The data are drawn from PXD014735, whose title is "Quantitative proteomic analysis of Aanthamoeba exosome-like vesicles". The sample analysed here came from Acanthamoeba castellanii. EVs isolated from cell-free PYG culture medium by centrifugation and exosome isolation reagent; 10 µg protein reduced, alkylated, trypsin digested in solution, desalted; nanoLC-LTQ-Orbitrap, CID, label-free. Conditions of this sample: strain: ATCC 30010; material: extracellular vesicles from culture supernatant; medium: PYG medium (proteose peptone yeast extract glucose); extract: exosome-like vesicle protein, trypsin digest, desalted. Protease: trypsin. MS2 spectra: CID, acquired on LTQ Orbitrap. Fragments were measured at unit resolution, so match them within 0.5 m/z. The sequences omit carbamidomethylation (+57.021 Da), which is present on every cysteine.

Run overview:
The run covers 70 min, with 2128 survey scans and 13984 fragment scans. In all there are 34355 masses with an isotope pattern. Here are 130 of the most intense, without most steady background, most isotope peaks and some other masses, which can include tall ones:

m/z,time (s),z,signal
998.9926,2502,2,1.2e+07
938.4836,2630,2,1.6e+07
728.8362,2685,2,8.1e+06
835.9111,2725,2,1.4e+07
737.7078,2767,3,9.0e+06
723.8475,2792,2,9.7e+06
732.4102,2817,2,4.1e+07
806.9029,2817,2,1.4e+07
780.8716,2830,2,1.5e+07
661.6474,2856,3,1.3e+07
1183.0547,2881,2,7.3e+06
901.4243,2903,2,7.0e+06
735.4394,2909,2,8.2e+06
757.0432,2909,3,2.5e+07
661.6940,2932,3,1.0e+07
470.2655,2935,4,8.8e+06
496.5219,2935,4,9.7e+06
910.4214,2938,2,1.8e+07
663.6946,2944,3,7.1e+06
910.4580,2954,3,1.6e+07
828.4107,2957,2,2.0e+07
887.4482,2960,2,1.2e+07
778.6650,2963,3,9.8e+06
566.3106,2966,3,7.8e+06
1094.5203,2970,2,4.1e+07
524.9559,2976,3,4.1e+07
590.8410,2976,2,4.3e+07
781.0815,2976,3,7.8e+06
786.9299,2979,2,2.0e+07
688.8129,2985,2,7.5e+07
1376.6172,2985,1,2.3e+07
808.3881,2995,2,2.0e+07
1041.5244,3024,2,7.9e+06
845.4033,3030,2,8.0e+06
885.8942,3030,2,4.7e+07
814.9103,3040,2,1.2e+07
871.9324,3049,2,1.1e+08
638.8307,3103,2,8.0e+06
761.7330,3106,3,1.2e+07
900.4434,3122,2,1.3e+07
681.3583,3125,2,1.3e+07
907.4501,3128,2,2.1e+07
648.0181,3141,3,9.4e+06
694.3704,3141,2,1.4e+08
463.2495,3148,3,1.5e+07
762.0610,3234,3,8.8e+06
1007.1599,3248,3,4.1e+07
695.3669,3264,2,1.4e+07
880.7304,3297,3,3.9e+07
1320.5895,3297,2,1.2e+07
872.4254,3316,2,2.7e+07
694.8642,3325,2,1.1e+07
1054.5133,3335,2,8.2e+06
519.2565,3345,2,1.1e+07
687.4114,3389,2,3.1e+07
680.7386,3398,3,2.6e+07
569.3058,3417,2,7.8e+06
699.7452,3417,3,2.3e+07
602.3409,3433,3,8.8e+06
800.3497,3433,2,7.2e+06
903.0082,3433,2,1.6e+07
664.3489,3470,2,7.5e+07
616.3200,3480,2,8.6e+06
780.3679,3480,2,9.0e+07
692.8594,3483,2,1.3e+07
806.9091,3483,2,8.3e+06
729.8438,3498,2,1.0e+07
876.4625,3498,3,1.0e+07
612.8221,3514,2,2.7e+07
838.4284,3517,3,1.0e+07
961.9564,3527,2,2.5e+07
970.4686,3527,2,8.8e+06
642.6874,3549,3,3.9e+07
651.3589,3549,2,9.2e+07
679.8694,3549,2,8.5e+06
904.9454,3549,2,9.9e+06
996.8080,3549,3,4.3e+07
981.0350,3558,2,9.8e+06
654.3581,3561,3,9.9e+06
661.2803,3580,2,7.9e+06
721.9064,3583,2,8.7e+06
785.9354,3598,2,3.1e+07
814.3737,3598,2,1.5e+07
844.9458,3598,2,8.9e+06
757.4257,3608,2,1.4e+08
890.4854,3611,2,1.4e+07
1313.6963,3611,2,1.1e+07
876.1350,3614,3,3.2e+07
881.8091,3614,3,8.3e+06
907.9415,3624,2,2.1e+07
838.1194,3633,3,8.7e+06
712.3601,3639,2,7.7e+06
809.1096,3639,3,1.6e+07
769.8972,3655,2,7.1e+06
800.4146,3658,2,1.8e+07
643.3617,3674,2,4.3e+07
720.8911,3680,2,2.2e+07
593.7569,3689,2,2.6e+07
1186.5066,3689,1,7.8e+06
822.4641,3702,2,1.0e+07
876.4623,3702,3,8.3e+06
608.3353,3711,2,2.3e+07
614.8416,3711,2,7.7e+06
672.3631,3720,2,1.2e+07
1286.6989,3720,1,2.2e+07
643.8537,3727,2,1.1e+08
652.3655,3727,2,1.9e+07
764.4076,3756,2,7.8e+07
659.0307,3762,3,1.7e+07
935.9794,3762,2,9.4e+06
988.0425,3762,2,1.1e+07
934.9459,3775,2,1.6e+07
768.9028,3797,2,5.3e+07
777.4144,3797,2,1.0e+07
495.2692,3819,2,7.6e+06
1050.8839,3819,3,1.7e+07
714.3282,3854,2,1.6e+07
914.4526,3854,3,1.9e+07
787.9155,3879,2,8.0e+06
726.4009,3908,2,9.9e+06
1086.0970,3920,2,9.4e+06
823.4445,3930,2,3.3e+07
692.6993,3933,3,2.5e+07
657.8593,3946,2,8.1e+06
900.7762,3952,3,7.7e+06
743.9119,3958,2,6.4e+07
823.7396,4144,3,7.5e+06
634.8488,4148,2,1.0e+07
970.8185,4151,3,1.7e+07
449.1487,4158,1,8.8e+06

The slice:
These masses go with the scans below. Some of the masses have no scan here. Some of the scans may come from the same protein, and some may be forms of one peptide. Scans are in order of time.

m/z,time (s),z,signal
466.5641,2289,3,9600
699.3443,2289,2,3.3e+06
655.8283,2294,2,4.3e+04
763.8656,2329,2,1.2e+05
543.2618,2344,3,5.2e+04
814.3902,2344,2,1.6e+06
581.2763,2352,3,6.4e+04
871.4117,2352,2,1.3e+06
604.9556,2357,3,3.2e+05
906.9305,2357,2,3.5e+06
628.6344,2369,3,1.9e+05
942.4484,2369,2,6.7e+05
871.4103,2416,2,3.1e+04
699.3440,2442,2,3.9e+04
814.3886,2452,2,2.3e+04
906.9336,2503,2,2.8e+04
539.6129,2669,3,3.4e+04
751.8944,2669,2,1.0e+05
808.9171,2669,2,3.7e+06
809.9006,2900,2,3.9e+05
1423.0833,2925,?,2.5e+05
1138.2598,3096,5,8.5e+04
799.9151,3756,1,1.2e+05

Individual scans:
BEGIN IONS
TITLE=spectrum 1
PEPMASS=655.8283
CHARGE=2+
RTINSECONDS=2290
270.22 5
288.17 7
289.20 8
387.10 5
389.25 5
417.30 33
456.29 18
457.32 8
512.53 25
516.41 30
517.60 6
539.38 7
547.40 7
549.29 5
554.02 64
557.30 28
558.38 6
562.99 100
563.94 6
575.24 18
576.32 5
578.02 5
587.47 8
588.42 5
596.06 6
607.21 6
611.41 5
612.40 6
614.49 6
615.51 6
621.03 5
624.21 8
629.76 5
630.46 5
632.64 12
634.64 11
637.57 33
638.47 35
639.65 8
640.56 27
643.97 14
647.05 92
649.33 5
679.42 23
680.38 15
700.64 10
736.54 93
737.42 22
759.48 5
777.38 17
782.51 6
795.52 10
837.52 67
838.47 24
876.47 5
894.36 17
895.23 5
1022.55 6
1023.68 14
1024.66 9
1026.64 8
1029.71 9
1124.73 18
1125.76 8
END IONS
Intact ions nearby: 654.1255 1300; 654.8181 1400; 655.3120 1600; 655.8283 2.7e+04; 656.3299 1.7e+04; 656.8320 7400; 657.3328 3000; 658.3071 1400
Interpreted peaks: 289.20 is y2, 417.30 is y3, 516.41 is y4, 679.42 is y5, 736.54 is y6, 837.52 is y7, 1023.68 is y8, 512.53 is y8(2+), 1124.73 is y9, 562.99 is y9(2+), 612.40 is y10(2+), 288.17 is b3, 575.24 is b5, 632.64 is b6, 795.52 is b7, 894.36 is b8, 1022.55 is b9, 554.02 is y9-H2O(2+), 270.22 is b3-H2O, 456.29 is b4-H2O, 557.30 is b5-H2O, 614.49 is b6-H2O, 777.38 is b7-H2O, 876.47 is b8-H2O, 547.40 is a5, 647.05 is p-H2O(2+), 517.60 is y4 isotope, 558.38 is b5-H2O isotope, 576.32 is b5 isotope, 737.42 is y6 isotope, 838.47 is y7 isotope, 895.23 is b8 isotope, 1024.66 is y8 isotope, 1125.76 is y9 isotope
What it could be:
1. SVTWTGYVQNR (confidence 0.99)
From: Uncharacterized protein (ACA1_045380, L8H297)

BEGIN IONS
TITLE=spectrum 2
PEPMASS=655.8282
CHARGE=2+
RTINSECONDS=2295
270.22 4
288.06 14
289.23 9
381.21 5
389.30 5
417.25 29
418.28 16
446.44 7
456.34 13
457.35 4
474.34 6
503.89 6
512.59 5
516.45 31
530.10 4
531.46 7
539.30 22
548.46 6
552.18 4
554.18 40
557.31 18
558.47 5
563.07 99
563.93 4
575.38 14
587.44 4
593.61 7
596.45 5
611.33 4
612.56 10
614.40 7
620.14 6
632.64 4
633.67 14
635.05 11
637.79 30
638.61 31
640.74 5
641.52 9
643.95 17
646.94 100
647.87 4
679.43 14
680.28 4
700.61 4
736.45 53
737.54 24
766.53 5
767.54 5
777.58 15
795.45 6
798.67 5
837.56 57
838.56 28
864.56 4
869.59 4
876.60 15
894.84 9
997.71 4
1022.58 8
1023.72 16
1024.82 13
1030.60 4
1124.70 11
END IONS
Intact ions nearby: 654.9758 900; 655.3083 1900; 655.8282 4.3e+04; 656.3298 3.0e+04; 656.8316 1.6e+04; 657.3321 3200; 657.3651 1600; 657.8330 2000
Same precursor as scan 1 and at about the same time. The peaks in common include scan 1's y4, y5, y6, y7, y8, y9, y9(2+) and y10(2+).
Interpreted peaks: 417.25 is y3, 516.45 is y4, 679.43 is y5, 736.45 is y6, 837.56 is y7, 1023.72 is y8, 1124.70 is y9, 563.07 is y9(2+), 612.56 is y10(2+), 288.06 is b3, 474.34 is b4, 575.38 is b5, 795.45 is b7, 1022.58 is b9, 270.22 is b3-H2O, 456.34 is b4-H2O, 557.31 is b5-H2O, 614.40 is b6-H2O, 777.58 is b7-H2O, 876.60 is b8-H2O, 446.44 is a4, 767.54 is a7, 646.94 is p-H2O(2+), 457.35 is b4-H2O isotope, 558.47 is b5-H2O isotope, 680.28 is y5 isotope, 737.54 is y6 isotope, 838.56 is y7 isotope, 1024.82 is y8 isotope
What it could be:
1. SVTWTGYVQNR (confidence 0.99)
From: Uncharacterized protein (ACA1_045380, L8H297)

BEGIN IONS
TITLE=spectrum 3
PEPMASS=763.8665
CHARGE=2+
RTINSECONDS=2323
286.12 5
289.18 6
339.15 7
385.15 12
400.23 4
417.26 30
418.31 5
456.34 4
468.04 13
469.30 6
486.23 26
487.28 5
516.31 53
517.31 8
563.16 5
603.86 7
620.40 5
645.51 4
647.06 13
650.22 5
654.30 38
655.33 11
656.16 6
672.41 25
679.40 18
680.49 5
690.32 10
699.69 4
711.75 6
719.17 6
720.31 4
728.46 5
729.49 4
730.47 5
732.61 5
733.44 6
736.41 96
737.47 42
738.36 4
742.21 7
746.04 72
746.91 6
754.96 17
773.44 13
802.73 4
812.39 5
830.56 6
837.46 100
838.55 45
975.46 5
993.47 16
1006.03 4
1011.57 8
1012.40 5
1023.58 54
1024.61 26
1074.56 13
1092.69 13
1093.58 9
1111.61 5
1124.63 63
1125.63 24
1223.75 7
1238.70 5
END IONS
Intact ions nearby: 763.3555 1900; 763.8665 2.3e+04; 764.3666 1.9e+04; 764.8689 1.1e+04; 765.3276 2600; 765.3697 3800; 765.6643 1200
Relative to scan 1, the neutral mass is about 216.08 Da heavier. The peaks in common include that scan's y2, y3, y4, y5, y6, y7, y8 and y9. Shifted by that mass: scan 1's b7 to 1011.57 (b9 here), b9 to 1238.70 (b11 here).
Interpreted peaks: 289.18 is y2, 417.26 is y3, 516.31 is y4, 679.40 is y5, 736.41 is y6, 837.46 is y7, 1023.58 is y8, 1124.63 is y9, 1223.75 is y10, 690.32 is b6, 1011.57 is b9, 1238.70 is b11, 400.23 is y3-NH3, 647.06 is y11-H2O(2+), 286.12 is b3-H2O, 385.15 is b4-H2O, 486.23 is b5-H2O, 672.41 is b6-H2O, 773.44 is b7-H2O, 993.47 is b9-H2O, 1092.69 is b10-H2O, 754.96 is p-H2O(2+), 418.31 is y3 isotope, 517.31 is y4 isotope, 680.49 is y5 isotope, 737.47 is y6 isotope, 838.55 is y7 isotope, 1012.40 is b9 isotope, 1024.61 is y8 isotope, 1093.58 is b10-H2O isotope, 1125.63 is y9 isotope
What it could be:
1. ESSVTWTGYVQNR (confidence 0.99)
From: Uncharacterized protein (ACA1_045380, L8H297)

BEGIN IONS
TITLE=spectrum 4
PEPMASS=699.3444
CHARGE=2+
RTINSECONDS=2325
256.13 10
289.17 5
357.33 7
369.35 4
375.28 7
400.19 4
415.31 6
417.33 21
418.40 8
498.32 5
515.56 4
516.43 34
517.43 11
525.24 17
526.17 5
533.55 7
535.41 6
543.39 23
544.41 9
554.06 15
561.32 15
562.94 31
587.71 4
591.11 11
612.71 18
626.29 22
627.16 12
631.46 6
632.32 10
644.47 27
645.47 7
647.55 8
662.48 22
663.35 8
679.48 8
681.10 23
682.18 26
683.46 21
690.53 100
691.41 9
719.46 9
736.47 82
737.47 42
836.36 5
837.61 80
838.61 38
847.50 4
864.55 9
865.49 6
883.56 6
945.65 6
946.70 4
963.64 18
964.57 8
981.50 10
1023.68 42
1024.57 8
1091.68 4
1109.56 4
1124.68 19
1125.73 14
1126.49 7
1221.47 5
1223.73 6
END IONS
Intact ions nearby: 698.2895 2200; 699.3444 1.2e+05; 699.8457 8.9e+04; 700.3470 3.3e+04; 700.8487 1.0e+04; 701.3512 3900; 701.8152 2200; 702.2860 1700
Compared with scan 1, the neutral mass is about 87.03 Da heavier. Recurring here: scan 1's y4, y5, y6, y7, y8, y9, y9(2+) and y10(2+). Moved by the same mass: scan 1's b3 to 375.28 (b4 here), b5 to 662.48 (b6 here), b6 to 719.46 (b7 here), b8 to 981.50 (b9 here), b9 to 1109.56 (b10 here).
Interpreted peaks: 289.17 is y2, 417.33 is y3, 516.43 is y4, 679.48 is y5, 736.47 is y6, 837.61 is y7, 1023.68 is y8, 1124.68 is y9, 562.94 is y9(2+), 612.71 is y10(2+), 375.28 is b4, 561.32 is b5, 662.48 is b6, 719.46 is b7, 981.50 is b9, 1109.56 is b10, 498.32 is y4-H2O, 554.06 is y9-H2O(2+), 256.13 is b3-H2O, 357.33 is b4-H2O, 543.39 is b5-H2O, 644.47 is b6-H2O, 864.55 is b8-H2O, 963.64 is b9-H2O, 1091.68 is b10-H2O, 690.53 is p-H2O(2+), 418.40 is y3 isotope, 517.43 is y4 isotope, 544.41 is b5-H2O isotope, 645.47 is b6-H2O isotope, 663.35 is b6 isotope, 737.47 is y6 isotope, 838.61 is y7 isotope, 1024.57 is y8 isotope, 1125.73 is y9 isotope
What it could be:
1. SSVTWTGYVQNR (confidence 0.99)
From: Uncharacterized protein (ACA1_045380, L8H297)

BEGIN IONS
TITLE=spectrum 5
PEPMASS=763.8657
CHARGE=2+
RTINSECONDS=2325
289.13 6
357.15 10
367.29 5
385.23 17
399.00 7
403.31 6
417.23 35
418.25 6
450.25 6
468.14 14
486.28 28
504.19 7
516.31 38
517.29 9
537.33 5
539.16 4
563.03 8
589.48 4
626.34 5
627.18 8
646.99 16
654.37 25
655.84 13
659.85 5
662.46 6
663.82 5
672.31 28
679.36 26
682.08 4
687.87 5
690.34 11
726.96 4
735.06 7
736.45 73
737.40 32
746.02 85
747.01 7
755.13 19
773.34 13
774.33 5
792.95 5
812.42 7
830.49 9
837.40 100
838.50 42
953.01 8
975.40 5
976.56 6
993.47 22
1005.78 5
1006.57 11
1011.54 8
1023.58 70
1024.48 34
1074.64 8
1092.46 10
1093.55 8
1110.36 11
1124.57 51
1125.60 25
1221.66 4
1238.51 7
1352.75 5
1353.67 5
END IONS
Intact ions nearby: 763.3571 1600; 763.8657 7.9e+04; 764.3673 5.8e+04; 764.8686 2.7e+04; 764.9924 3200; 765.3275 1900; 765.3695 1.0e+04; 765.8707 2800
The same precursor as scan 3 and at about the same time. Shared peaks include scan 3's y2, y3, y4, y5, y6, y7, y8 and y9.
Interpreted peaks: 289.13 is y2, 417.23 is y3, 516.31 is y4, 679.36 is y5, 736.45 is y6, 837.40 is y7, 1023.58 is y8, 1124.57 is y9, 563.03 is y9(2+), 655.84 is y11(2+), 403.31 is b4, 504.19 is b5, 690.34 is b6, 1011.54 is b9, 1238.51 is b11, 1352.75 is b12, 1006.57 is y8-NH3, 646.99 is y11-H2O(2+), 385.23 is b4-H2O, 486.28 is b5-H2O, 672.31 is b6-H2O, 773.34 is b7-H2O, 830.49 is b8-H2O, 993.47 is b9-H2O, 1092.46 is b10-H2O, 1221.66 is b11-NH3, 755.13 is p-H2O(2+), 418.25 is y3 isotope, 517.29 is y4 isotope, 737.40 is y6 isotope, 774.33 is b7-H2O isotope, 838.50 is y7 isotope, 1024.48 is y8 isotope, 1093.55 is b10-H2O isotope, 1125.60 is y9 isotope, 1353.67 is b12 isotope
What it could be:
1. ESSVTWTGYVQNR (confidence 0.99)
From: Uncharacterized protein (ACA1_045380, L8H297)

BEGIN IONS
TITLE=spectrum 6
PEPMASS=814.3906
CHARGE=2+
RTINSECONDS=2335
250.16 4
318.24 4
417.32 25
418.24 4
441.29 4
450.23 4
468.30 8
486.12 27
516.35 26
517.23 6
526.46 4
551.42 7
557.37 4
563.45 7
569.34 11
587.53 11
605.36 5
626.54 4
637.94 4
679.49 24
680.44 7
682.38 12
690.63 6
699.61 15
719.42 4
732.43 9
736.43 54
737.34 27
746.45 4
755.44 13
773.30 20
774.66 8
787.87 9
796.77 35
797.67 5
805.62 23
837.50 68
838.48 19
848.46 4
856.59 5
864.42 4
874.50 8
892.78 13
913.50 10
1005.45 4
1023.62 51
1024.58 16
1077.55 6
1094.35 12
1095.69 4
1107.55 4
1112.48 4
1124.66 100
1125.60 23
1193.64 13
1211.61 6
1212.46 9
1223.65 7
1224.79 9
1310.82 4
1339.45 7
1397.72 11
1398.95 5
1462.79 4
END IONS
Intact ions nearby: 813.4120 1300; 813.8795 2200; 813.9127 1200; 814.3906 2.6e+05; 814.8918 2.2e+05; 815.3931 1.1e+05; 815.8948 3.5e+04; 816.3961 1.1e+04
Against scan 3, this peptide measures about 101.05 Da heavier. Recurring here: that scan's y3, y4, y5, y6, y7, y8, y9 and y10. Shifted by that mass: that scan's b9 to 1112.48 (b10 here).
Interpreted peaks: 417.32 is y3, 516.35 is y4, 679.49 is y5, 736.43 is y6, 837.50 is y7, 1023.62 is y8, 1124.66 is y9, 1223.65 is y10, 1310.82 is y11, 1397.72 is y12, 699.61 is y12(2+), 318.24 is b3, 605.36 is b6, 1112.48 is b10, 1211.61 is b11, 719.42 is y6-NH3, 1107.55 is y9-NH3, 874.50 is b8-H2O, 1193.64 is b11-H2O, 864.42 is a8, 805.62 is p-H2O(2+), 418.24 is y3 isotope, 517.23 is y4 isotope, 680.44 is y5 isotope, 737.34 is y6 isotope, 838.48 is y7 isotope, 1024.58 is y8 isotope, 1125.60 is y9 isotope
What it could be:
1. TESSVTWTGYVQNR (confidence 0.99)
From: Uncharacterized protein (ACA1_045380, L8H297)

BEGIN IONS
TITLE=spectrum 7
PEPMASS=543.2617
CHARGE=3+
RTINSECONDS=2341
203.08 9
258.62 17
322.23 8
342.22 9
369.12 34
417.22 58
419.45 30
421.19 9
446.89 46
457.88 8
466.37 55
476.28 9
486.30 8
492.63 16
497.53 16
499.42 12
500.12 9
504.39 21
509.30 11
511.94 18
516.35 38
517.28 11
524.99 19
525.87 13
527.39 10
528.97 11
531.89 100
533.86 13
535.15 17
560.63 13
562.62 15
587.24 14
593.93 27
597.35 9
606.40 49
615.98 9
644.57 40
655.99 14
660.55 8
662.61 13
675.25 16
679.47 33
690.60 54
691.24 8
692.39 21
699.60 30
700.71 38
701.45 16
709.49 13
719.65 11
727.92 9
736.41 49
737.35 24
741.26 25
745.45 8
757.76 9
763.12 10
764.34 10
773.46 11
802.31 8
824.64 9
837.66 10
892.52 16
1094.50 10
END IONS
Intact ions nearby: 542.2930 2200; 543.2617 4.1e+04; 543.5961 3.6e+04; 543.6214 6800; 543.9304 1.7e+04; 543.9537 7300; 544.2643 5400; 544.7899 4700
The same neutral mass as scan 6, at another charge and at about the same time. The peaks in common include scan 6's y3, y4, y5, y6 and y12(2+).
Interpreted peaks: 417.22 is y3, 516.35 is y4, 679.47 is y5, 736.41 is y6, 419.45 is y7(2+), 655.99 is y11(2+), 699.60 is y12(2+), 504.39 is b5, 892.52 is b8, 446.89 is b8(2+), 606.40 is b11(2+), 690.60 is y12-H2O(2+), 486.30 is b5-H2O, 773.46 is b7-H2O, 466.37 is b9-H2O(2+), 597.35 is b11-H2O(2+), 476.28 is a5, 517.28 is y4 isotope, 737.35 is y6 isotope
What it could be:
1. TESSVTWTGYVQNR (confidence 0.99)
From: Uncharacterized protein (ACA1_045380, L8H297)

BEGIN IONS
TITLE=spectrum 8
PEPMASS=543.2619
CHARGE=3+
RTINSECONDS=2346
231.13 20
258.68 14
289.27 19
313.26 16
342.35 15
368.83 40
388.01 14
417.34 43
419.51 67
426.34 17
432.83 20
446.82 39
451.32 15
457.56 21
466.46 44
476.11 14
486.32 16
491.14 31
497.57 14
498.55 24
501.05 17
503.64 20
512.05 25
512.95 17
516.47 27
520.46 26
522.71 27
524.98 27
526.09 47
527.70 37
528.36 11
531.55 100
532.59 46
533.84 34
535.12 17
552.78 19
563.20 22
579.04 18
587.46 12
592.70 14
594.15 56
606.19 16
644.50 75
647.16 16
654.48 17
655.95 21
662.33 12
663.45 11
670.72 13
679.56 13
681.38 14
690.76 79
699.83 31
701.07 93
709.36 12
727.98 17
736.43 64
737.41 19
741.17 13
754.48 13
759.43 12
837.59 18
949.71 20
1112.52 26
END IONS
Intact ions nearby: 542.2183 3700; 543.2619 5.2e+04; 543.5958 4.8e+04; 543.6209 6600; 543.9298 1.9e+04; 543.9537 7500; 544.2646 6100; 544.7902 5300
The same precursor as scan 7 and at about the same time. Recurring here: that scan's b8(2+), y3, y4, y5, y6, y7(2+), y11(2+) and y12(2+).
Interpreted peaks: 289.27 is y2, 417.34 is y3, 516.47 is y4, 679.56 is y5, 736.43 is y6, 368.83 is y6(2+), 837.59 is y7, 419.51 is y7(2+), 563.20 is y9(2+), 655.95 is y11(2+), 699.83 is y12(2+), 231.13 is b2, 446.82 is b8(2+), 1112.52 is b10, 670.72 is b12(2+), 486.32 is b5-H2O, 466.46 is b9-H2O(2+), 737.41 is y6 isotope
What it could be:
1. TESSVTWTGYVQNR (confidence 0.99)
From: Uncharacterized protein (ACA1_045380, L8H297)

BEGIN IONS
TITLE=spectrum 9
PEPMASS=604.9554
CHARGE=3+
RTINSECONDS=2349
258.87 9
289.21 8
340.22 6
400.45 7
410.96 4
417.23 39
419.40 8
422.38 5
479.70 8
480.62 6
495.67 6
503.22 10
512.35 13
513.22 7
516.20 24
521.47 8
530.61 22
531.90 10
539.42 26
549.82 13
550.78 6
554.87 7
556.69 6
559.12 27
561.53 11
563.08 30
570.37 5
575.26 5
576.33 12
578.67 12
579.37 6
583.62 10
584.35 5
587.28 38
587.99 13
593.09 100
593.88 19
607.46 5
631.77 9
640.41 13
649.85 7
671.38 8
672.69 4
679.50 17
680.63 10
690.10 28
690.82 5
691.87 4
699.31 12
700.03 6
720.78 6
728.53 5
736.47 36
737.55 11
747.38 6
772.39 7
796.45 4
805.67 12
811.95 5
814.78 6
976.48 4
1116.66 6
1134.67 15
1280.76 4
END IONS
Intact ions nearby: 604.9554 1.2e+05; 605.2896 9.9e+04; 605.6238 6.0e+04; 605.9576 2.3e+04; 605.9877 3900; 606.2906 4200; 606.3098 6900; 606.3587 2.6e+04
Compared with scan 6, this peptide measures about 185.08 Da heavier. Recurring here: that scan's y3, y4, y5 and y6. Moved by the same mass: that scan's b3 to 503.22 (b5 here).
Interpreted peaks: 289.21 is y2, 417.23 is y3, 516.20 is y4, 258.87 is y4(2+), 679.50 is y5, 340.22 is y5(2+), 736.47 is y6, 419.40 is y7(2+), 512.35 is y8(2+), 563.08 is y9(2+), 814.78 is y14(2+), 503.22 is b5, 976.48 is b9, 539.42 is b10(2+), 1134.67 is b11, 805.67 is y14-H2O(2+), 671.38 is b7-H2O, 772.39 is b8-H2O, 479.70 is b9-H2O(2+), 530.61 is b10-H2O(2+), 1116.66 is b11-H2O, 559.12 is b11-H2O(2+), 640.41 is b12-H2O(2+), 690.10 is b13-H2O(2+), 699.31 is y12(2+) or b13(2+), 737.55 is y6 isotope
What it could be:
1. ANTESSVTWTGYVQNR (confidence 0.99)
From: Uncharacterized protein (ACA1_045380, L8H297)

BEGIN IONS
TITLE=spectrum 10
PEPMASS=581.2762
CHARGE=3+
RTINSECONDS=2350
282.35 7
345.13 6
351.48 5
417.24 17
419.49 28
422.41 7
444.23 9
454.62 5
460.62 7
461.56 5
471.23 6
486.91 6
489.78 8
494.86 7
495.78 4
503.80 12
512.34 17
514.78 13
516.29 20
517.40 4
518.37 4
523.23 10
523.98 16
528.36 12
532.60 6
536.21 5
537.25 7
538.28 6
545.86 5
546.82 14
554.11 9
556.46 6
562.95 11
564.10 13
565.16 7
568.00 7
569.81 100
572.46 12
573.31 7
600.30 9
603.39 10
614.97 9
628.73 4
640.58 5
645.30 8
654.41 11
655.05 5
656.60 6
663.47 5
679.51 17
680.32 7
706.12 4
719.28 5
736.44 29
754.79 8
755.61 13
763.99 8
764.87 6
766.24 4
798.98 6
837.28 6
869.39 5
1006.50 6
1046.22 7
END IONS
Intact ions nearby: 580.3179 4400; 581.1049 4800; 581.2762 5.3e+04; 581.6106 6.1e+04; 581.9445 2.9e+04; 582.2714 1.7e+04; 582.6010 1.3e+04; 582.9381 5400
Relative to scan 9, this peptide measures about 71.04 Da lighter. Recurring here: that scan's y3, y4, y5, y6, y7(2+), y8(2+) and y9(2+).
Interpreted peaks: 417.24 is y3, 516.29 is y4, 679.51 is y5, 736.44 is y6, 419.49 is y7(2+), 512.34 is y8(2+), 562.95 is y9(2+), 763.99 is y13(2+), 345.13 is b3, 719.28 is b7, 1006.50 is b9, 663.47 is b12(2+), 603.39 is y10-H2O(2+), 600.30 is b6-H2O, 444.23 is b8-H2O(2+), 523.23 is b10-H2O(2+), 654.41 is b12-H2O(2+), 517.40 is y4 isotope, 680.32 is y5 isotope
What it could be:
1. NTESSVTWTGYVQNR (confidence 0.99)
From: Uncharacterized protein (ACA1_045380, L8H297)

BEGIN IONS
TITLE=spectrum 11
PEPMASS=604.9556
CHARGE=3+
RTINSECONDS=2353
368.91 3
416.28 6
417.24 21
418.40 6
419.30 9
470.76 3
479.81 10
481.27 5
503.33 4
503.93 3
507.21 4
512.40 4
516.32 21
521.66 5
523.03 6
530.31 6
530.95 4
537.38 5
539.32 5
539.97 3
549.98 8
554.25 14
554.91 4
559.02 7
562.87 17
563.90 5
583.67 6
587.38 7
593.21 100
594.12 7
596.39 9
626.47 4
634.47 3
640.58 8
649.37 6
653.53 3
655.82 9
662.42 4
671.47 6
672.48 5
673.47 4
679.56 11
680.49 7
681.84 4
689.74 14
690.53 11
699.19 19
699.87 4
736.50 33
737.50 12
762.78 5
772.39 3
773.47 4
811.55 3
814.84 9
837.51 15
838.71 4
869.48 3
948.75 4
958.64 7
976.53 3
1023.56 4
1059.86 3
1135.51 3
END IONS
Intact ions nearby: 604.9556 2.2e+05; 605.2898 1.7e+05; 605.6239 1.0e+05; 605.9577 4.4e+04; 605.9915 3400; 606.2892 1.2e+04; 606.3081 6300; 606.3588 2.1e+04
The same precursor as scan 9 and at about the same time. Recurring here: scan 9's y3, y4, y5, y6, y7(2+), y8(2+), y9(2+) and y14(2+).
Interpreted peaks: 417.24 is y3, 516.32 is y4, 679.56 is y5, 736.50 is y6, 837.51 is y7, 419.30 is y7(2+), 1023.56 is y8, 512.40 is y8(2+), 562.87 is y9(2+), 655.82 is y11(2+), 814.84 is y14(2+), 416.28 is b4, 503.33 is b5, 976.53 is b9, 699.19 is b13(2+), 479.81 is b9-H2O(2+), 640.58 is b12-H2O(2+), 418.40 is y3 isotope, 737.50 is y6 isotope
What it could be:
1. ANTESSVTWTGYVQNR (confidence 0.99)
From: Uncharacterized protein (ACA1_045380, L8H297)

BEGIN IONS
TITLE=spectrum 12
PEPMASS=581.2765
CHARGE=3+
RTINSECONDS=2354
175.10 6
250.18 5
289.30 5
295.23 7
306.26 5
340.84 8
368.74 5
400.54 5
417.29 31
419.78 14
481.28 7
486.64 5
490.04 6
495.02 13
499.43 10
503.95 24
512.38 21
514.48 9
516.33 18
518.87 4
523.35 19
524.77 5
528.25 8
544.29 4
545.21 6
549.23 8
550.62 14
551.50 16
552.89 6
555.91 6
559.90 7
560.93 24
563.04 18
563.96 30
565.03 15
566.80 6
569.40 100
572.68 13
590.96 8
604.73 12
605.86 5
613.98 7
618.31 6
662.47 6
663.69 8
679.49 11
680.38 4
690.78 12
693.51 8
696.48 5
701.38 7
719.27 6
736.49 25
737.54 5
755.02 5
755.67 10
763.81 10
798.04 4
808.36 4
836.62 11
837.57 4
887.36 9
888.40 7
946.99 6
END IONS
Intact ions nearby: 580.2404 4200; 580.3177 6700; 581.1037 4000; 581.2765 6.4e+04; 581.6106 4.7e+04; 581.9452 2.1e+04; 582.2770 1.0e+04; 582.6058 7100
Same precursor as scan 10 and at about the same time. Recurring here: scan 10's y3, y4, y5, y6, y8(2+), y9(2+) and y13(2+).
Interpreted peaks: 175.10 is y1, 289.30 is y2, 417.29 is y3, 516.33 is y4, 679.49 is y5, 736.49 is y6, 512.38 is y8(2+), 563.04 is y9(2+), 763.81 is y13(2+), 618.31 is b6, 613.98 is b11(2+), 499.43 is y4-NH3, 701.38 is b7-H2O, 495.02 is b9-H2O(2+), 523.35 is b10-H2O(2+), 680.38 is y5 isotope, 737.54 is y6 isotope
What it could be:
1. NTESSVTWTGYVQNR (confidence 0.99)
From: Uncharacterized protein (ACA1_045380, L8H297)

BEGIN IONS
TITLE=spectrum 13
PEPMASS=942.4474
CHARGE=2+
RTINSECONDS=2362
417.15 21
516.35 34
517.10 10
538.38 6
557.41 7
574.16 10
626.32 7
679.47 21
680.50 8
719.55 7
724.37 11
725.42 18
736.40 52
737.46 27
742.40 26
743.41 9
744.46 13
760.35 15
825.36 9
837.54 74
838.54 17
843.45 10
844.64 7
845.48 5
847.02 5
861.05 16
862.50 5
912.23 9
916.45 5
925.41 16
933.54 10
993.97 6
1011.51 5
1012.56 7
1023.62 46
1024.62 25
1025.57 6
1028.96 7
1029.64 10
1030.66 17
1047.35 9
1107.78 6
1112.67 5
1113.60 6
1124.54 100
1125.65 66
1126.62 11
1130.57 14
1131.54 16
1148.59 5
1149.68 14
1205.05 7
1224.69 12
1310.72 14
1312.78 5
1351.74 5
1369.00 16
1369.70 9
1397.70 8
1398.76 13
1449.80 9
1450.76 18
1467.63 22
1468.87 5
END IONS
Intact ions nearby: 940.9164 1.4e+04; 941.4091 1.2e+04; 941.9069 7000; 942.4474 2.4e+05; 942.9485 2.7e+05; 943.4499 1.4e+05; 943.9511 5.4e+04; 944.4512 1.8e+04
Compared with scan 11, the neutral mass is about 71.04 Da heavier. The peaks in common include that scan's y3, y4, y5, y6, y7 and y8. Shifted by that mass: scan 11's b5 to 574.16 (b6 here), b9 to 1047.35 (b10 here).
Interpreted peaks: 417.15 is y3, 516.35 is y4, 679.47 is y5, 736.40 is y6, 837.54 is y7, 1023.62 is y8, 1124.54 is y9, 1310.72 is y11, 1397.70 is y12, 574.16 is b6, 760.35 is b8, 1047.35 is b10, 1148.59 is b11, 1467.63 is b14, 719.55 is y6-NH3, 862.50 is y15-H2O(2+), 557.41 is b6-NH3, 742.40 is b8-H2O, 843.45 is b9-H2O, 1029.64 is b10-H2O, 1130.57 is b11-H2O, 1131.54 is b11-NH3, 1351.74 is b13-NH3, 1449.80 is b14-H2O, 1450.76 is b14-NH3, 933.54 is p-H2O(2+), 680.50 is y5 isotope, 737.46 is y6 isotope, 743.41 is b8-H2O isotope, 838.54 is y7 isotope, 1024.62 is y8 isotope, 1125.65 is y9 isotope
What it could be:
1. AANTESSVTWTGYVQNR (confidence 0.99)
From: Uncharacterized protein (ACA1_045380, L8H297)

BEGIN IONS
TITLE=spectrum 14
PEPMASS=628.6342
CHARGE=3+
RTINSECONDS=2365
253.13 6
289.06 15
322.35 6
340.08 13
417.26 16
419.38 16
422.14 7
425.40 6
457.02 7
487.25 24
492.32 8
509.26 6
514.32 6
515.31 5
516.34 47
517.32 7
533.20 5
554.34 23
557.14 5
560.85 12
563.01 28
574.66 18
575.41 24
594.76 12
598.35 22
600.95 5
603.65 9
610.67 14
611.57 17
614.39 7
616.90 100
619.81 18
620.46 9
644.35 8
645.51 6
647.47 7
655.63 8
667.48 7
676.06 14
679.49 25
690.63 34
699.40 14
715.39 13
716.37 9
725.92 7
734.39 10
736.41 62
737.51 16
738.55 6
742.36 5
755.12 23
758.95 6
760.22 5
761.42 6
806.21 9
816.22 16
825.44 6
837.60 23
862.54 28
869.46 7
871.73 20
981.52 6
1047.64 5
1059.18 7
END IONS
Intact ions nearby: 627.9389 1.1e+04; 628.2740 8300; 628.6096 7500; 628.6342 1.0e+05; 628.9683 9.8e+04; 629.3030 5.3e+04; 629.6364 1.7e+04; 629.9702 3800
The same neutral mass as scan 13, in a different charge state and at about the same time. The peaks in common include that scan's b8, b10, y3, y4, y5, y6 and y7.
Interpreted peaks: 289.06 is y2, 417.26 is y3, 516.34 is y4, 679.49 is y5, 736.41 is y6, 837.60 is y7, 419.38 is y7(2+), 563.01 is y9(2+), 699.40 is y12(2+), 871.73 is y15(2+), 487.25 is b5, 760.22 is b8, 1047.64 is b10, 574.66 is b11(2+), 734.39 is b14(2+), 690.63 is y12-H2O(2+), 755.12 is y13-H2O(2+), 644.35 is b7-NH3, 742.36 is b8-H2O, 676.06 is b13-H2O(2+), 340.08 is b4-H2O or y5(2+), 603.65 is b12(2+) or y10-H2O(2+), 517.32 is y4 isotope, 737.51 is y6 isotope
What it could be:
1. AANTESSVTWTGYVQNR (confidence 0.99)
From: Uncharacterized protein (ACA1_045380, L8H297)

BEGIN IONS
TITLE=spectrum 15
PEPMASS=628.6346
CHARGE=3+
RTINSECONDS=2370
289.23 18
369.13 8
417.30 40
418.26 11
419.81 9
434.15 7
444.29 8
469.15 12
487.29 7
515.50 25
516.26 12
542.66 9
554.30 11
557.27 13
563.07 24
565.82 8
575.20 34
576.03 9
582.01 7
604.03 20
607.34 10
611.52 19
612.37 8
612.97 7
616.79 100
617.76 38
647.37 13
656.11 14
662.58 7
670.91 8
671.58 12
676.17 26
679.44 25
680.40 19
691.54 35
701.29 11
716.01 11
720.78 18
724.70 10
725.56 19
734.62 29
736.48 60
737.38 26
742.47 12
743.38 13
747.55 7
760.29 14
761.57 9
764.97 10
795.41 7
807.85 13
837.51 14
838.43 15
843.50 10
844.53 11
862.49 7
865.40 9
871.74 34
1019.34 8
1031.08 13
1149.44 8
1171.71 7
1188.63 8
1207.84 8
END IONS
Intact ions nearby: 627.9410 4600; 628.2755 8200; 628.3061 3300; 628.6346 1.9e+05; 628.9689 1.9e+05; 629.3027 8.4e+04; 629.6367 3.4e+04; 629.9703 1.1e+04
Same precursor as scan 14 and at about the same time. Recurring here: that scan's b14(2+), y2, y3, y5, y6, y7, y9(2+) and y15(2+).
Interpreted peaks: 289.23 is y2, 417.30 is y3, 679.44 is y5, 736.48 is y6, 837.51 is y7, 563.07 is y9(2+), 656.11 is y11(2+), 871.74 is y15(2+), 487.29 is b5, 760.29 is b8, 575.20 is b11(2+), 734.62 is b14(2+), 862.49 is y15-H2O(2+), 557.27 is b6-NH3, 843.50 is b9-H2O, 515.50 is b10-H2O(2+), 565.82 is b11-H2O(2+), 1188.63 is b12-NH3, 725.56 is b14-H2O(2+), 418.26 is y3 isotope, 737.38 is y6 isotope
What it could be:
1. AANTESSVTWTGYVQNR (confidence 0.99)
From: Uncharacterized protein (ACA1_045380, L8H297)

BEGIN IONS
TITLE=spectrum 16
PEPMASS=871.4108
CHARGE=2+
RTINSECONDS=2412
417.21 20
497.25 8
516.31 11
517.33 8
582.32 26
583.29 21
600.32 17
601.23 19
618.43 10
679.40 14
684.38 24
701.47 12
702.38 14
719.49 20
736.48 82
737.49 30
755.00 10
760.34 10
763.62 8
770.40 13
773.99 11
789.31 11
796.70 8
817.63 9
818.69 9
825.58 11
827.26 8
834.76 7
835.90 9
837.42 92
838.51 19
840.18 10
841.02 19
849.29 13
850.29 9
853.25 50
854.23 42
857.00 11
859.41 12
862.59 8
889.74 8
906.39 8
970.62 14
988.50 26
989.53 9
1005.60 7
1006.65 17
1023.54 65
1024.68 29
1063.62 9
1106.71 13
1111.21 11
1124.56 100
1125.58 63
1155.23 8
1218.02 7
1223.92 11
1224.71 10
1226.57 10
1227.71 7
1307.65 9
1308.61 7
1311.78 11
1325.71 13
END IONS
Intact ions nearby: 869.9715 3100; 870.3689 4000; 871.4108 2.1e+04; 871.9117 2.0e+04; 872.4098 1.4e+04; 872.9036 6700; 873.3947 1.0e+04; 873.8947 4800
Same neutral mass as scan 10, at another charge. The peaks in common include that scan's y3, y4, y5 and y6.
Interpreted peaks: 417.21 is y3, 516.31 is y4, 679.40 is y5, 736.48 is y6, 837.42 is y7, 1023.54 is y8, 1124.56 is y9, 618.43 is b6, 1063.62 is b10, 1226.57 is b11, 1325.71 is b12, 1005.60 is y8-H2O, 600.32 is b6-H2O, 601.23 is b6-NH3, 702.38 is b7-NH3, 988.50 is b9-H2O, 1307.65 is b12-H2O, 862.59 is p-H2O(2+), 737.49 is y6 isotope, 838.51 is y7 isotope, 989.53 is b9-H2O isotope, 1024.68 is y8 isotope, 1125.58 is y9 isotope, 1227.71 is b11 isotope
What it could be:
1. NTESSVTWTGYVQNR (confidence 0.99)
From: Uncharacterized protein (ACA1_045380, L8H297)

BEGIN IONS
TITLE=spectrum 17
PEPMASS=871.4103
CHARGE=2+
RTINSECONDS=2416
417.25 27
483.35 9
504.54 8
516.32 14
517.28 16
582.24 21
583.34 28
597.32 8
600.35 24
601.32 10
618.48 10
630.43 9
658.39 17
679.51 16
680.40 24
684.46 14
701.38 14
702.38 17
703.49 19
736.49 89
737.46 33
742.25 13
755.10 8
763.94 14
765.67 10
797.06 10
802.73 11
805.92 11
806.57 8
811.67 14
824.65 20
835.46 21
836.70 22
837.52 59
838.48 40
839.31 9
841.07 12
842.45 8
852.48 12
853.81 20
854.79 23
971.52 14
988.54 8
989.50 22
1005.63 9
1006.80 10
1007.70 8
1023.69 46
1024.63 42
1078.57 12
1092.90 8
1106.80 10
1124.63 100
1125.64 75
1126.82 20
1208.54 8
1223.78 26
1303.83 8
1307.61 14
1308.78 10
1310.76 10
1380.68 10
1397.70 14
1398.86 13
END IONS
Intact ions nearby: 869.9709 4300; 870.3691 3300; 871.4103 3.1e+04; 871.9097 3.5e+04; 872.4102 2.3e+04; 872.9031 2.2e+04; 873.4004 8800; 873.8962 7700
Same neutral mass as scan 10, in a different charge state. Shared peaks include scan 10's y3, y4, y5, y6 and y13(2+).
Interpreted peaks: 417.25 is y3, 516.32 is y4, 679.51 is y5, 736.49 is y6, 837.52 is y7, 1023.69 is y8, 1124.63 is y9, 1223.78 is y10, 1310.76 is y11, 1397.70 is y12, 763.94 is y13(2+), 618.48 is b6, 1005.63 is y8-H2O, 755.10 is y13-H2O(2+), 600.35 is b6-H2O, 701.38 is b7-H2O, 702.38 is b7-NH3, 988.54 is b9-H2O, 989.50 is b9-NH3, 1208.54 is b11-H2O, 1307.61 is b12-H2O, 737.46 is y6 isotope, 838.48 is y7 isotope, 1125.64 is y9 isotope, 1308.78 is b12-H2O isotope, 1398.86 is y12 isotope
What it could be:
1. NTESSVTWTGYVQNR (confidence 0.99)
From: Uncharacterized protein (ACA1_045380, L8H297)

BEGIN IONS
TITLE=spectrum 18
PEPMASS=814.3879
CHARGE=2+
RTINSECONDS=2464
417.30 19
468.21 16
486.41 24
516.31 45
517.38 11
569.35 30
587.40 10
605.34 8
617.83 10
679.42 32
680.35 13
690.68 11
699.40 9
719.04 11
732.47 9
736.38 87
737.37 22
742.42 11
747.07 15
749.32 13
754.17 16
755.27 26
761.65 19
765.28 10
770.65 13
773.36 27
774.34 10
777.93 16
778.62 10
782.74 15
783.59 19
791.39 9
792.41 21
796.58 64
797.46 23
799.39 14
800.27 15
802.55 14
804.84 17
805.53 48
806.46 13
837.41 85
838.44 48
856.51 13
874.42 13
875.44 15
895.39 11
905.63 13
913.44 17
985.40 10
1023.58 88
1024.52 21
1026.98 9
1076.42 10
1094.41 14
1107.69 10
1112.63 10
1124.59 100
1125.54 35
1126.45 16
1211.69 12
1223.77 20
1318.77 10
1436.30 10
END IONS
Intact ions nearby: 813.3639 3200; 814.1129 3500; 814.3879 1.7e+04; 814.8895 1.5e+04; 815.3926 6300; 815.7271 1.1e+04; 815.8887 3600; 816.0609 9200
The same neutral mass as scan 7, at another charge, but 2 min later. Recurring here: that scan's y3, y4, y5, y6 and y12(2+).
Interpreted peaks: 417.30 is y3, 516.31 is y4, 679.42 is y5, 736.38 is y6, 837.41 is y7, 1023.58 is y8, 1124.59 is y9, 1223.77 is y10, 699.40 is y12(2+), 605.34 is b6, 791.39 is b7, 1112.63 is b10, 1211.69 is b11, 587.40 is b6-H2O, 773.36 is b7-H2O, 874.42 is b8-H2O, 805.53 is p-H2O(2+), 517.38 is y4 isotope, 680.35 is y5 isotope, 737.37 is y6 isotope, 774.34 is b7-H2O isotope, 838.44 is y7 isotope, 1024.52 is y8 isotope, 1125.54 is y9 isotope
What it could be:
1. TESSVTWTGYVQNR (confidence 0.99)
From: Uncharacterized protein (ACA1_045380, L8H297)

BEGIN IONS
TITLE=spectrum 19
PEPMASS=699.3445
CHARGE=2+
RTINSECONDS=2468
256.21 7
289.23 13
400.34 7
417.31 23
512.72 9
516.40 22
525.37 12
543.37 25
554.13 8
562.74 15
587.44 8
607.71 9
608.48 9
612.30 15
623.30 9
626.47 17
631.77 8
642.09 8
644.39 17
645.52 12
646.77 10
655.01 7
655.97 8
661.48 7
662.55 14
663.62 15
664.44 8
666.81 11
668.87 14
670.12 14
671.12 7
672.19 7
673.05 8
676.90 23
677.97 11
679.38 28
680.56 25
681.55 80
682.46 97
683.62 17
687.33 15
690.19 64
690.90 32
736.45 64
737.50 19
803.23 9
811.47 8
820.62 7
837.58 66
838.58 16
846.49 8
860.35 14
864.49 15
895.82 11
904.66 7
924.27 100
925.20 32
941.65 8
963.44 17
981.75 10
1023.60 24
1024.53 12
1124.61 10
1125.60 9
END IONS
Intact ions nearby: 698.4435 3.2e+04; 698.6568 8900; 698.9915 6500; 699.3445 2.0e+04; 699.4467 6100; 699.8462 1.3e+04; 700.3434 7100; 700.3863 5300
The same precursor as scan 4, but 2 min later. The peaks in common include that scan's y2, y3, y4, y5, y6, y7, y8 and y9.
Interpreted peaks: 289.23 is y2, 417.31 is y3, 516.40 is y4, 679.38 is y5, 736.45 is y6, 837.58 is y7, 1023.60 is y8, 1124.61 is y9, 655.97 is y11(2+), 400.34 is y3-NH3, 661.48 is y5-H2O, 820.62 is y7-NH3, 256.21 is b3-H2O, 543.37 is b5-H2O, 644.39 is b6-H2O, 864.49 is b8-H2O, 690.19 is p-H2O(2+), 737.50 is y6 isotope, 838.58 is y7 isotope, 1024.53 is y8 isotope
What it could be:
1. SSVTWTGYVQNR (confidence 0.99)
From: Uncharacterized protein (ACA1_045380, L8H297)

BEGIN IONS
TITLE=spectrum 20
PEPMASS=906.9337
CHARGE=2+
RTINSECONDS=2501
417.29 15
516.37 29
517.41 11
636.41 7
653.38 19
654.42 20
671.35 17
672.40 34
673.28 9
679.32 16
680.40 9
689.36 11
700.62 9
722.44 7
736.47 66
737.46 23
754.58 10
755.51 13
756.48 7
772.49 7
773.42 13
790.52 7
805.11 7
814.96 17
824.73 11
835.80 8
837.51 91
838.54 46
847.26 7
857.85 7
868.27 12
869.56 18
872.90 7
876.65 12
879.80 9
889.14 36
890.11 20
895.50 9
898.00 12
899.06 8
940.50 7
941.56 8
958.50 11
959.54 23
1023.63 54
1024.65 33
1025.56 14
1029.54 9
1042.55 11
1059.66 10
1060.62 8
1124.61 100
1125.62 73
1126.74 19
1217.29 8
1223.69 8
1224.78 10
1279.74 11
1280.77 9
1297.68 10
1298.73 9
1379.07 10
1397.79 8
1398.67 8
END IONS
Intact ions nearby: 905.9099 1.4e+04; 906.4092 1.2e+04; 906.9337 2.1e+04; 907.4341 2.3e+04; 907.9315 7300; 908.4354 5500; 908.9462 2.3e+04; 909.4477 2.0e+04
Same neutral mass as scan 11, in a different charge state, but 2 min later. The peaks in common include that scan's y3, y4, y5, y6, y7 and y8.
Interpreted peaks: 417.29 is y3, 516.37 is y4, 679.32 is y5, 736.47 is y6, 837.51 is y7, 1023.63 is y8, 1124.61 is y9, 1223.69 is y10, 1397.79 is y12, 689.36 is b7, 790.52 is b8, 1297.68 is b12, 671.35 is b7-H2O, 672.40 is b7-NH3, 772.49 is b8-H2O, 773.42 is b8-NH3, 958.50 is b9-H2O, 959.54 is b9-NH3, 898.00 is p-H2O(2+), 517.41 is y4 isotope, 673.28 is b7-NH3 isotope, 680.40 is y5 isotope, 737.46 is y6 isotope, 838.54 is y7 isotope, 1024.65 is y8 isotope, 1125.62 is y9 isotope, 1298.73 is b12 isotope, 1398.67 is y12 isotope
What it could be:
1. ANTESSVTWTGYVQNR (confidence 0.99)
From: Uncharacterized protein (ACA1_045380, L8H297)

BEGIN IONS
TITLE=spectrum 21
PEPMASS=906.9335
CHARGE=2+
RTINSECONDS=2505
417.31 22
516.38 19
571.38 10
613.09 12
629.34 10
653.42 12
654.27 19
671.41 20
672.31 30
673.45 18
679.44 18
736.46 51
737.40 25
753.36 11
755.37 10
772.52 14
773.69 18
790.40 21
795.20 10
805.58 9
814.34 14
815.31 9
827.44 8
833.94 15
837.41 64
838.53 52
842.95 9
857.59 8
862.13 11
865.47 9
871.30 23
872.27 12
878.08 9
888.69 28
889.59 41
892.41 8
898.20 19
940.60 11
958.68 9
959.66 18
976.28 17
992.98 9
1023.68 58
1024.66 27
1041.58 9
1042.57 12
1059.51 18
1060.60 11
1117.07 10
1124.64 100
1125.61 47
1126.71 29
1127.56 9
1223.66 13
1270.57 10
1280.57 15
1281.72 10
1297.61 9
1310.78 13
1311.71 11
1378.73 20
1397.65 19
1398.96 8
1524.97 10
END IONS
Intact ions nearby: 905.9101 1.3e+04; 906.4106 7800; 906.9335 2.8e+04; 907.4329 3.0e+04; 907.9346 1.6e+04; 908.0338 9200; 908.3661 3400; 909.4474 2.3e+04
The same precursor as scan 20 and at about the same time. The peaks in common include scan 20's y4, y5, y6, y7, y8, y9, y10 and y12.
Interpreted peaks: 417.31 is y3, 516.38 is y4, 679.44 is y5, 736.46 is y6, 837.41 is y7, 1023.68 is y8, 1124.64 is y9, 1223.66 is y10, 1310.78 is y11, 1397.65 is y12, 790.40 is b8, 1297.61 is b12, 671.41 is b7-H2O, 672.31 is b7-NH3, 772.52 is b8-H2O, 1059.51 is b10-H2O, 1280.57 is b12-NH3, 1378.73 is b13-H2O, 898.20 is p-H2O(2+), 737.40 is y6 isotope, 1024.66 is y8 isotope, 1060.60 is b10-H2O isotope, 1125.61 is y9 isotope, 1281.72 is b12-NH3 isotope, 1311.71 is y11 isotope
What it could be:
1. ANTESSVTWTGYVQNR (confidence 0.99)
From: Uncharacterized protein (ACA1_045380, L8H297)

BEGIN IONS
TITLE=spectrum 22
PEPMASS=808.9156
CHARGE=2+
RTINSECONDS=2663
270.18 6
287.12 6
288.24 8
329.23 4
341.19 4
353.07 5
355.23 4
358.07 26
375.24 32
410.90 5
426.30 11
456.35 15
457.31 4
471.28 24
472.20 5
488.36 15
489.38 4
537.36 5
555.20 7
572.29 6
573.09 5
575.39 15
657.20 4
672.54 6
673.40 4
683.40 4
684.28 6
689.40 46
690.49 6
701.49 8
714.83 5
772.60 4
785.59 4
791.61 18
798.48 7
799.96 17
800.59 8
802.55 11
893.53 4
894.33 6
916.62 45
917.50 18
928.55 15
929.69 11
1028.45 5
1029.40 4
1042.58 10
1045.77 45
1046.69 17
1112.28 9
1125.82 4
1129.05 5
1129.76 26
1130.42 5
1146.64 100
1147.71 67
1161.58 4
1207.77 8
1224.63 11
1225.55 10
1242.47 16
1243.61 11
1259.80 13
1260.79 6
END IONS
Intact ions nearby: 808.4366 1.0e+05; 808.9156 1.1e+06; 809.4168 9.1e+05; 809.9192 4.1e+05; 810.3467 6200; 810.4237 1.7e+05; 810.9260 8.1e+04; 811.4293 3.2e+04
Interpreted peaks: 288.24 is y2, 375.24 is y3, 488.36 is y4, 575.39 is y5, 689.40 is y6, 802.55 is y7, 916.62 is y8, 1045.77 is y9, 1146.64 is y10, 1259.80 is y11, 287.12 is b3, 358.07 is b4, 471.28 is b5, 572.29 is b6, 701.49 is b7, 928.55 is b9, 1042.58 is b10, 1242.47 is b12, 672.54 is y6-NH3, 785.59 is y7-NH3, 341.19 is b4-NH3, 555.20 is b6-NH3, 683.40 is b7-H2O, 684.28 is b7-NH3, 798.48 is b8-NH3, 1224.63 is b12-H2O, 1129.76 is b11 or y10-NH3, 799.96 is p-H2O(2+), 472.20 is b5 isotope, 489.38 is y4 isotope, 690.49 is y6 isotope, 917.50 is y8 isotope, 929.69 is b9 isotope, 1046.69 is y9 isotope, 1147.71 is y10 isotope, 1225.55 is b12-H2O isotope, 1243.61 is b12 isotope, 1260.79 is y11 isotope
What it could be:
1. NGDAITENINSISLR (confidence 0.99)
From: Uncharacterized protein (ACA1_045380, L8H297)

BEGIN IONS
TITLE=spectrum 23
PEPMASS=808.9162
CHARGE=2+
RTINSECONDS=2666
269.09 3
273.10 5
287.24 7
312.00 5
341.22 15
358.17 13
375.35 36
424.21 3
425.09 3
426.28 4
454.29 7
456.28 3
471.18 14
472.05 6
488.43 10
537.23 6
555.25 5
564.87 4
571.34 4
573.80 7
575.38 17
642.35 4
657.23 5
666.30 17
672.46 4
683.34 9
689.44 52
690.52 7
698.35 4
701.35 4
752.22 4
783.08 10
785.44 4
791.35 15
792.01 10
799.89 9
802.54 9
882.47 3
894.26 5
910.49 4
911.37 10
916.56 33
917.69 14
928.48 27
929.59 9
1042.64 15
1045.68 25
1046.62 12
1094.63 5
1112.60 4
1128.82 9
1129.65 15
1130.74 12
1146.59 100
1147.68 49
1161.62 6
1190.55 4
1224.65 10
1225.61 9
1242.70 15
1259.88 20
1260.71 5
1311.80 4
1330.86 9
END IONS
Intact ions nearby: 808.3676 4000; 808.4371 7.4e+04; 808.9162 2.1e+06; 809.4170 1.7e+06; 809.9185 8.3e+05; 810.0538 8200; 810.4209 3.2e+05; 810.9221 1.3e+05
The same precursor as scan 22 and at about the same time. The peaks in common include that scan's y4, y5, y6, y7, y8, y9, y10 and y11.
Interpreted peaks: 375.35 is y3, 488.43 is y4, 575.38 is y5, 689.44 is y6, 802.54 is y7, 916.56 is y8, 1045.68 is y9, 1146.59 is y10, 573.80 is y10(2+), 1259.88 is y11, 1330.86 is y12, 287.24 is b3, 358.17 is b4, 471.18 is b5, 701.35 is b7, 928.48 is b9, 1042.64 is b10, 1242.70 is b12, 672.46 is y6-NH3, 785.44 is y7-NH3, 564.87 is y10-H2O(2+), 269.09 is b3-H2O, 341.22 is b4-NH3, 454.29 is b5-NH3, 555.25 is b6-NH3, 683.34 is b7-H2O, 910.49 is b9-H2O, 1112.60 is b11-NH3, 1224.65 is b12-H2O, 1311.80 is b13-H2O, 1129.65 is b11 or y10-NH3, 799.89 is p-H2O(2+), 472.05 is b5 isotope, 690.52 is y6 isotope, 917.69 is y8 isotope, 929.59 is b9 isotope, 1046.62 is y9 isotope, 1147.68 is y10 isotope, 1260.71 is y11 isotope
What it could be:
1. NGDAITENINSISLR (confidence 0.99)
From: Uncharacterized protein (ACA1_045380, L8H297)

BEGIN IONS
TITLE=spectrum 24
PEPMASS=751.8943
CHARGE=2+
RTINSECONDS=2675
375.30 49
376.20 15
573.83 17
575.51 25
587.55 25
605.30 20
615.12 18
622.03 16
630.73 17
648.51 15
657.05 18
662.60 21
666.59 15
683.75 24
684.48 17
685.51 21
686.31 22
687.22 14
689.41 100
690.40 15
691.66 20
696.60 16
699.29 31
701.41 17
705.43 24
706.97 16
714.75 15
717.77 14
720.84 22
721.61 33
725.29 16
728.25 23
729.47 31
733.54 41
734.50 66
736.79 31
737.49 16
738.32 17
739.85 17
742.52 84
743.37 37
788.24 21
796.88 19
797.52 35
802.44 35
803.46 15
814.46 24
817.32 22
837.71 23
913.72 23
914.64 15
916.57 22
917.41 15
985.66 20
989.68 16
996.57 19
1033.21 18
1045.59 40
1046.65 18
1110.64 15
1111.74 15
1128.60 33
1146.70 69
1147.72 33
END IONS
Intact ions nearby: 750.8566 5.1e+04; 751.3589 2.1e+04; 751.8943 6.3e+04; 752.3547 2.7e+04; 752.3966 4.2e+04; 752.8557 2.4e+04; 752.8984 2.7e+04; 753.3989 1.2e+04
Against scan 22, the neutral mass is about 114.04 Da lighter. The two peak together, so the shorter may have broken off the longer in the ion source. Shared peaks include scan 22's y3, y5, y6, y7, y8, y9 and y10. Shifted by that mass: scan 22's b9 to 814.46 (b8 here), b12 to 1128.60 (b11 here).
Interpreted peaks: 375.30 is y3, 575.51 is y5, 689.41 is y6, 802.44 is y7, 916.57 is y8, 1045.59 is y9, 1146.70 is y10, 573.83 is y10(2+), 701.41 is b7, 814.46 is b8, 1128.60 is b11, 1110.64 is b11-H2O, 376.20 is y3 isotope, 690.40 is y6 isotope, 803.46 is y7 isotope, 917.41 is y8 isotope, 1046.65 is y9 isotope, 1147.72 is y10 isotope
What it could be:
1. GDAITENINSISLR (confidence 0.99)
From: Uncharacterized protein (ACA1_045380, L8H297)

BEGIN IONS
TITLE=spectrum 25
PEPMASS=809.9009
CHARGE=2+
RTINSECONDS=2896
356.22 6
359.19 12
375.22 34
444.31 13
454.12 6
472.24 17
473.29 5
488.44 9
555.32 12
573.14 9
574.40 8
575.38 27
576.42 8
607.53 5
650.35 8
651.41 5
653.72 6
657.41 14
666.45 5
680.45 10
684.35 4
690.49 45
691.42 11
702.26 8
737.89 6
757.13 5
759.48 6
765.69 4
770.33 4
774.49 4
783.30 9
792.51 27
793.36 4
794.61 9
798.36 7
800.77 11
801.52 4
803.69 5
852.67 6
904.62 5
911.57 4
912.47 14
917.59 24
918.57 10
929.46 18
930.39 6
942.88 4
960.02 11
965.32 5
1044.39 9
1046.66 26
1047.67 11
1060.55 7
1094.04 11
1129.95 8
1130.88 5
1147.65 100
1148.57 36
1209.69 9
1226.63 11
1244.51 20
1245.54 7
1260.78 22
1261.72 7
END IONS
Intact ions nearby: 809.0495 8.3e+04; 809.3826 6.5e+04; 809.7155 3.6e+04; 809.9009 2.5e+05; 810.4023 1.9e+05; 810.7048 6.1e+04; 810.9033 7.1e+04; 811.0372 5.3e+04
Against scan 23, the neutral mass is about 1.97 Da heavier. Shared peaks include scan 23's y3, y4 and y5.
Interpreted peaks: 375.22 is y3, 488.44 is y4, 575.38 is y5, 690.49 is y6, 917.59 is y8, 1046.66 is y9, 1147.65 is y10, 574.40 is y10(2+), 1260.78 is y11, 666.45 is y12(2+), 359.19 is b4, 472.24 is b5, 702.26 is b7, 929.46 is b9, 1044.39 is b10, 1244.51 is b12, 454.12 is b5-H2O, 555.32 is b6-H2O, 684.35 is b7-H2O, 798.36 is b8-H2O, 911.57 is b9-H2O, 912.47 is b9-NH3, 1226.63 is b12-H2O, 444.31 is a5, 800.77 is p-H2O(2+), 473.29 is b5 isotope, 576.42 is y5 isotope, 691.42 is y6 isotope, 918.57 is y8 isotope, 930.39 is b9 isotope, 1047.67 is y9 isotope, 1148.57 is y10 isotope, 1245.54 is b12 isotope, 1261.72 is y11 isotope
What it could be:
1. N(+0.98)GDAITENIN(+0.98)SISLR (confidence 0.98)
From: Uncharacterized protein (ACA1_045380, L8H297)

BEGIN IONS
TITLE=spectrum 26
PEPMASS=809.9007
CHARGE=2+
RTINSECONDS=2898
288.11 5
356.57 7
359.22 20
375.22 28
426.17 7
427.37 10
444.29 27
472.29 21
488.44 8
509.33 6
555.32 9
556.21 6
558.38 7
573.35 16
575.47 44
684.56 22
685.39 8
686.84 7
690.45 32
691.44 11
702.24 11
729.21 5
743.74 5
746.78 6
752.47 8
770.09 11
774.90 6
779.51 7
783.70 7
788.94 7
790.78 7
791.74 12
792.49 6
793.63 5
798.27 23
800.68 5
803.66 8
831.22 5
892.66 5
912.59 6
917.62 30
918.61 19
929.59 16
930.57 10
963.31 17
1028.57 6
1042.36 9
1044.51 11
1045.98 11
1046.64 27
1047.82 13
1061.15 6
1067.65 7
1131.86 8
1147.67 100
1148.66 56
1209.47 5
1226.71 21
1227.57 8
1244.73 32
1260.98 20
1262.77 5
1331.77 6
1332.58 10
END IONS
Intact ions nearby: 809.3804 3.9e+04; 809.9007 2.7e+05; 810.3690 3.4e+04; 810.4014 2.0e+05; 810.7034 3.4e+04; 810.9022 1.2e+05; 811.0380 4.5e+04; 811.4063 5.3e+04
The same precursor as scan 25 and at about the same time. Shared peaks include that scan's b12, y3, y4, y5, y6, y8, y9 and y10.
Interpreted peaks: 375.22 is y3, 488.44 is y4, 575.47 is y5, 690.45 is y6, 803.66 is y7, 917.62 is y8, 1046.64 is y9, 1147.67 is y10, 752.47 is y14(2+), 288.11 is b3, 359.22 is b4, 472.29 is b5, 573.35 is b6, 702.24 is b7, 929.59 is b9, 1044.51 is b10, 1244.73 is b12, 558.38 is y5-NH3, 1028.57 is y9-H2O, 555.32 is b6-H2O, 912.59 is b9-NH3, 1226.71 is b12-H2O, 444.29 is a5, 691.44 is y6 isotope, 918.61 is y8 isotope, 930.57 is b9 isotope, 1047.82 is y9 isotope, 1148.66 is y10 isotope
What it could be:
1. N(+0.98)GDAITENIN(+0.98)SISLR (confidence 0.95)
From: Uncharacterized protein (ACA1_045380, L8H297)

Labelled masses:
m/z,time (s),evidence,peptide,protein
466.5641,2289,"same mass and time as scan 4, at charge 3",SSVTWTGYVQNR,Uncharacterized protein (L8H297)
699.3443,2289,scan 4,SSVTWTGYVQNR,Uncharacterized protein (L8H297)
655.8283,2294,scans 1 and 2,SVTWTGYVQNR,Uncharacterized protein (L8H297)
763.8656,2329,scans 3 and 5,ESSVTWTGYVQNR,Uncharacterized protein (L8H297)
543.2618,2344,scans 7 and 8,TESSVTWTGYVQNR,Uncharacterized protein (L8H297)
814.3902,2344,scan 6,TESSVTWTGYVQNR,Uncharacterized protein (L8H297)
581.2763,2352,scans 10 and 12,NTESSVTWTGYVQNR,Uncharacterized protein (L8H297)
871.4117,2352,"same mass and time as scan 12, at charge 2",NTESSVTWTGYVQNR,Uncharacterized protein (L8H297)
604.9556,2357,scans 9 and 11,ANTESSVTWTGYVQNR,Uncharacterized protein (L8H297)
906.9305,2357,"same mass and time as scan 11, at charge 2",ANTESSVTWTGYVQNR,Uncharacterized protein (L8H297)
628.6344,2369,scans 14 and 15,AANTESSVTWTGYVQNR,Uncharacterized protein (L8H297)
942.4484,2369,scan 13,AANTESSVTWTGYVQNR,Uncharacterized protein (L8H297)
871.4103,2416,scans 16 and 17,NTESSVTWTGYVQNR,Uncharacterized protein (L8H297)
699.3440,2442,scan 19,SSVTWTGYVQNR,Uncharacterized protein (L8H297)
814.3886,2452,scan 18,TESSVTWTGYVQNR,Uncharacterized protein (L8H297)
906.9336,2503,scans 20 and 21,ANTESSVTWTGYVQNR,Uncharacterized protein (L8H297)
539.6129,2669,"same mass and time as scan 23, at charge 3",NGDAITENINSISLR,Uncharacterized protein (L8H297)
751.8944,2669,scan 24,GDAITENINSISLR,Uncharacterized protein (L8H297)
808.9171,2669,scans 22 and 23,NGDAITENINSISLR,Uncharacterized protein (L8H297)
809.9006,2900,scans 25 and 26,N(+0.98)GDAITENIN(+0.98)SISLR,Uncharacterized protein (L8H297)
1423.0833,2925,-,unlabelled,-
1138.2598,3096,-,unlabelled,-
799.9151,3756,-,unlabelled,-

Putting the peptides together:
- Scans 1, 2, 3, 4, 5, 6, 7, 8, 9, 10, 11, 12, 13, 14, 15, 16, 17, 18, 19, 20, 21, 22, 23, 24, 25 and 26: 9 peptides of Uncharacterized protein (ACA1_045380, L8H297). These scans cover residues 57-73 and 409-423 of its 533 residues.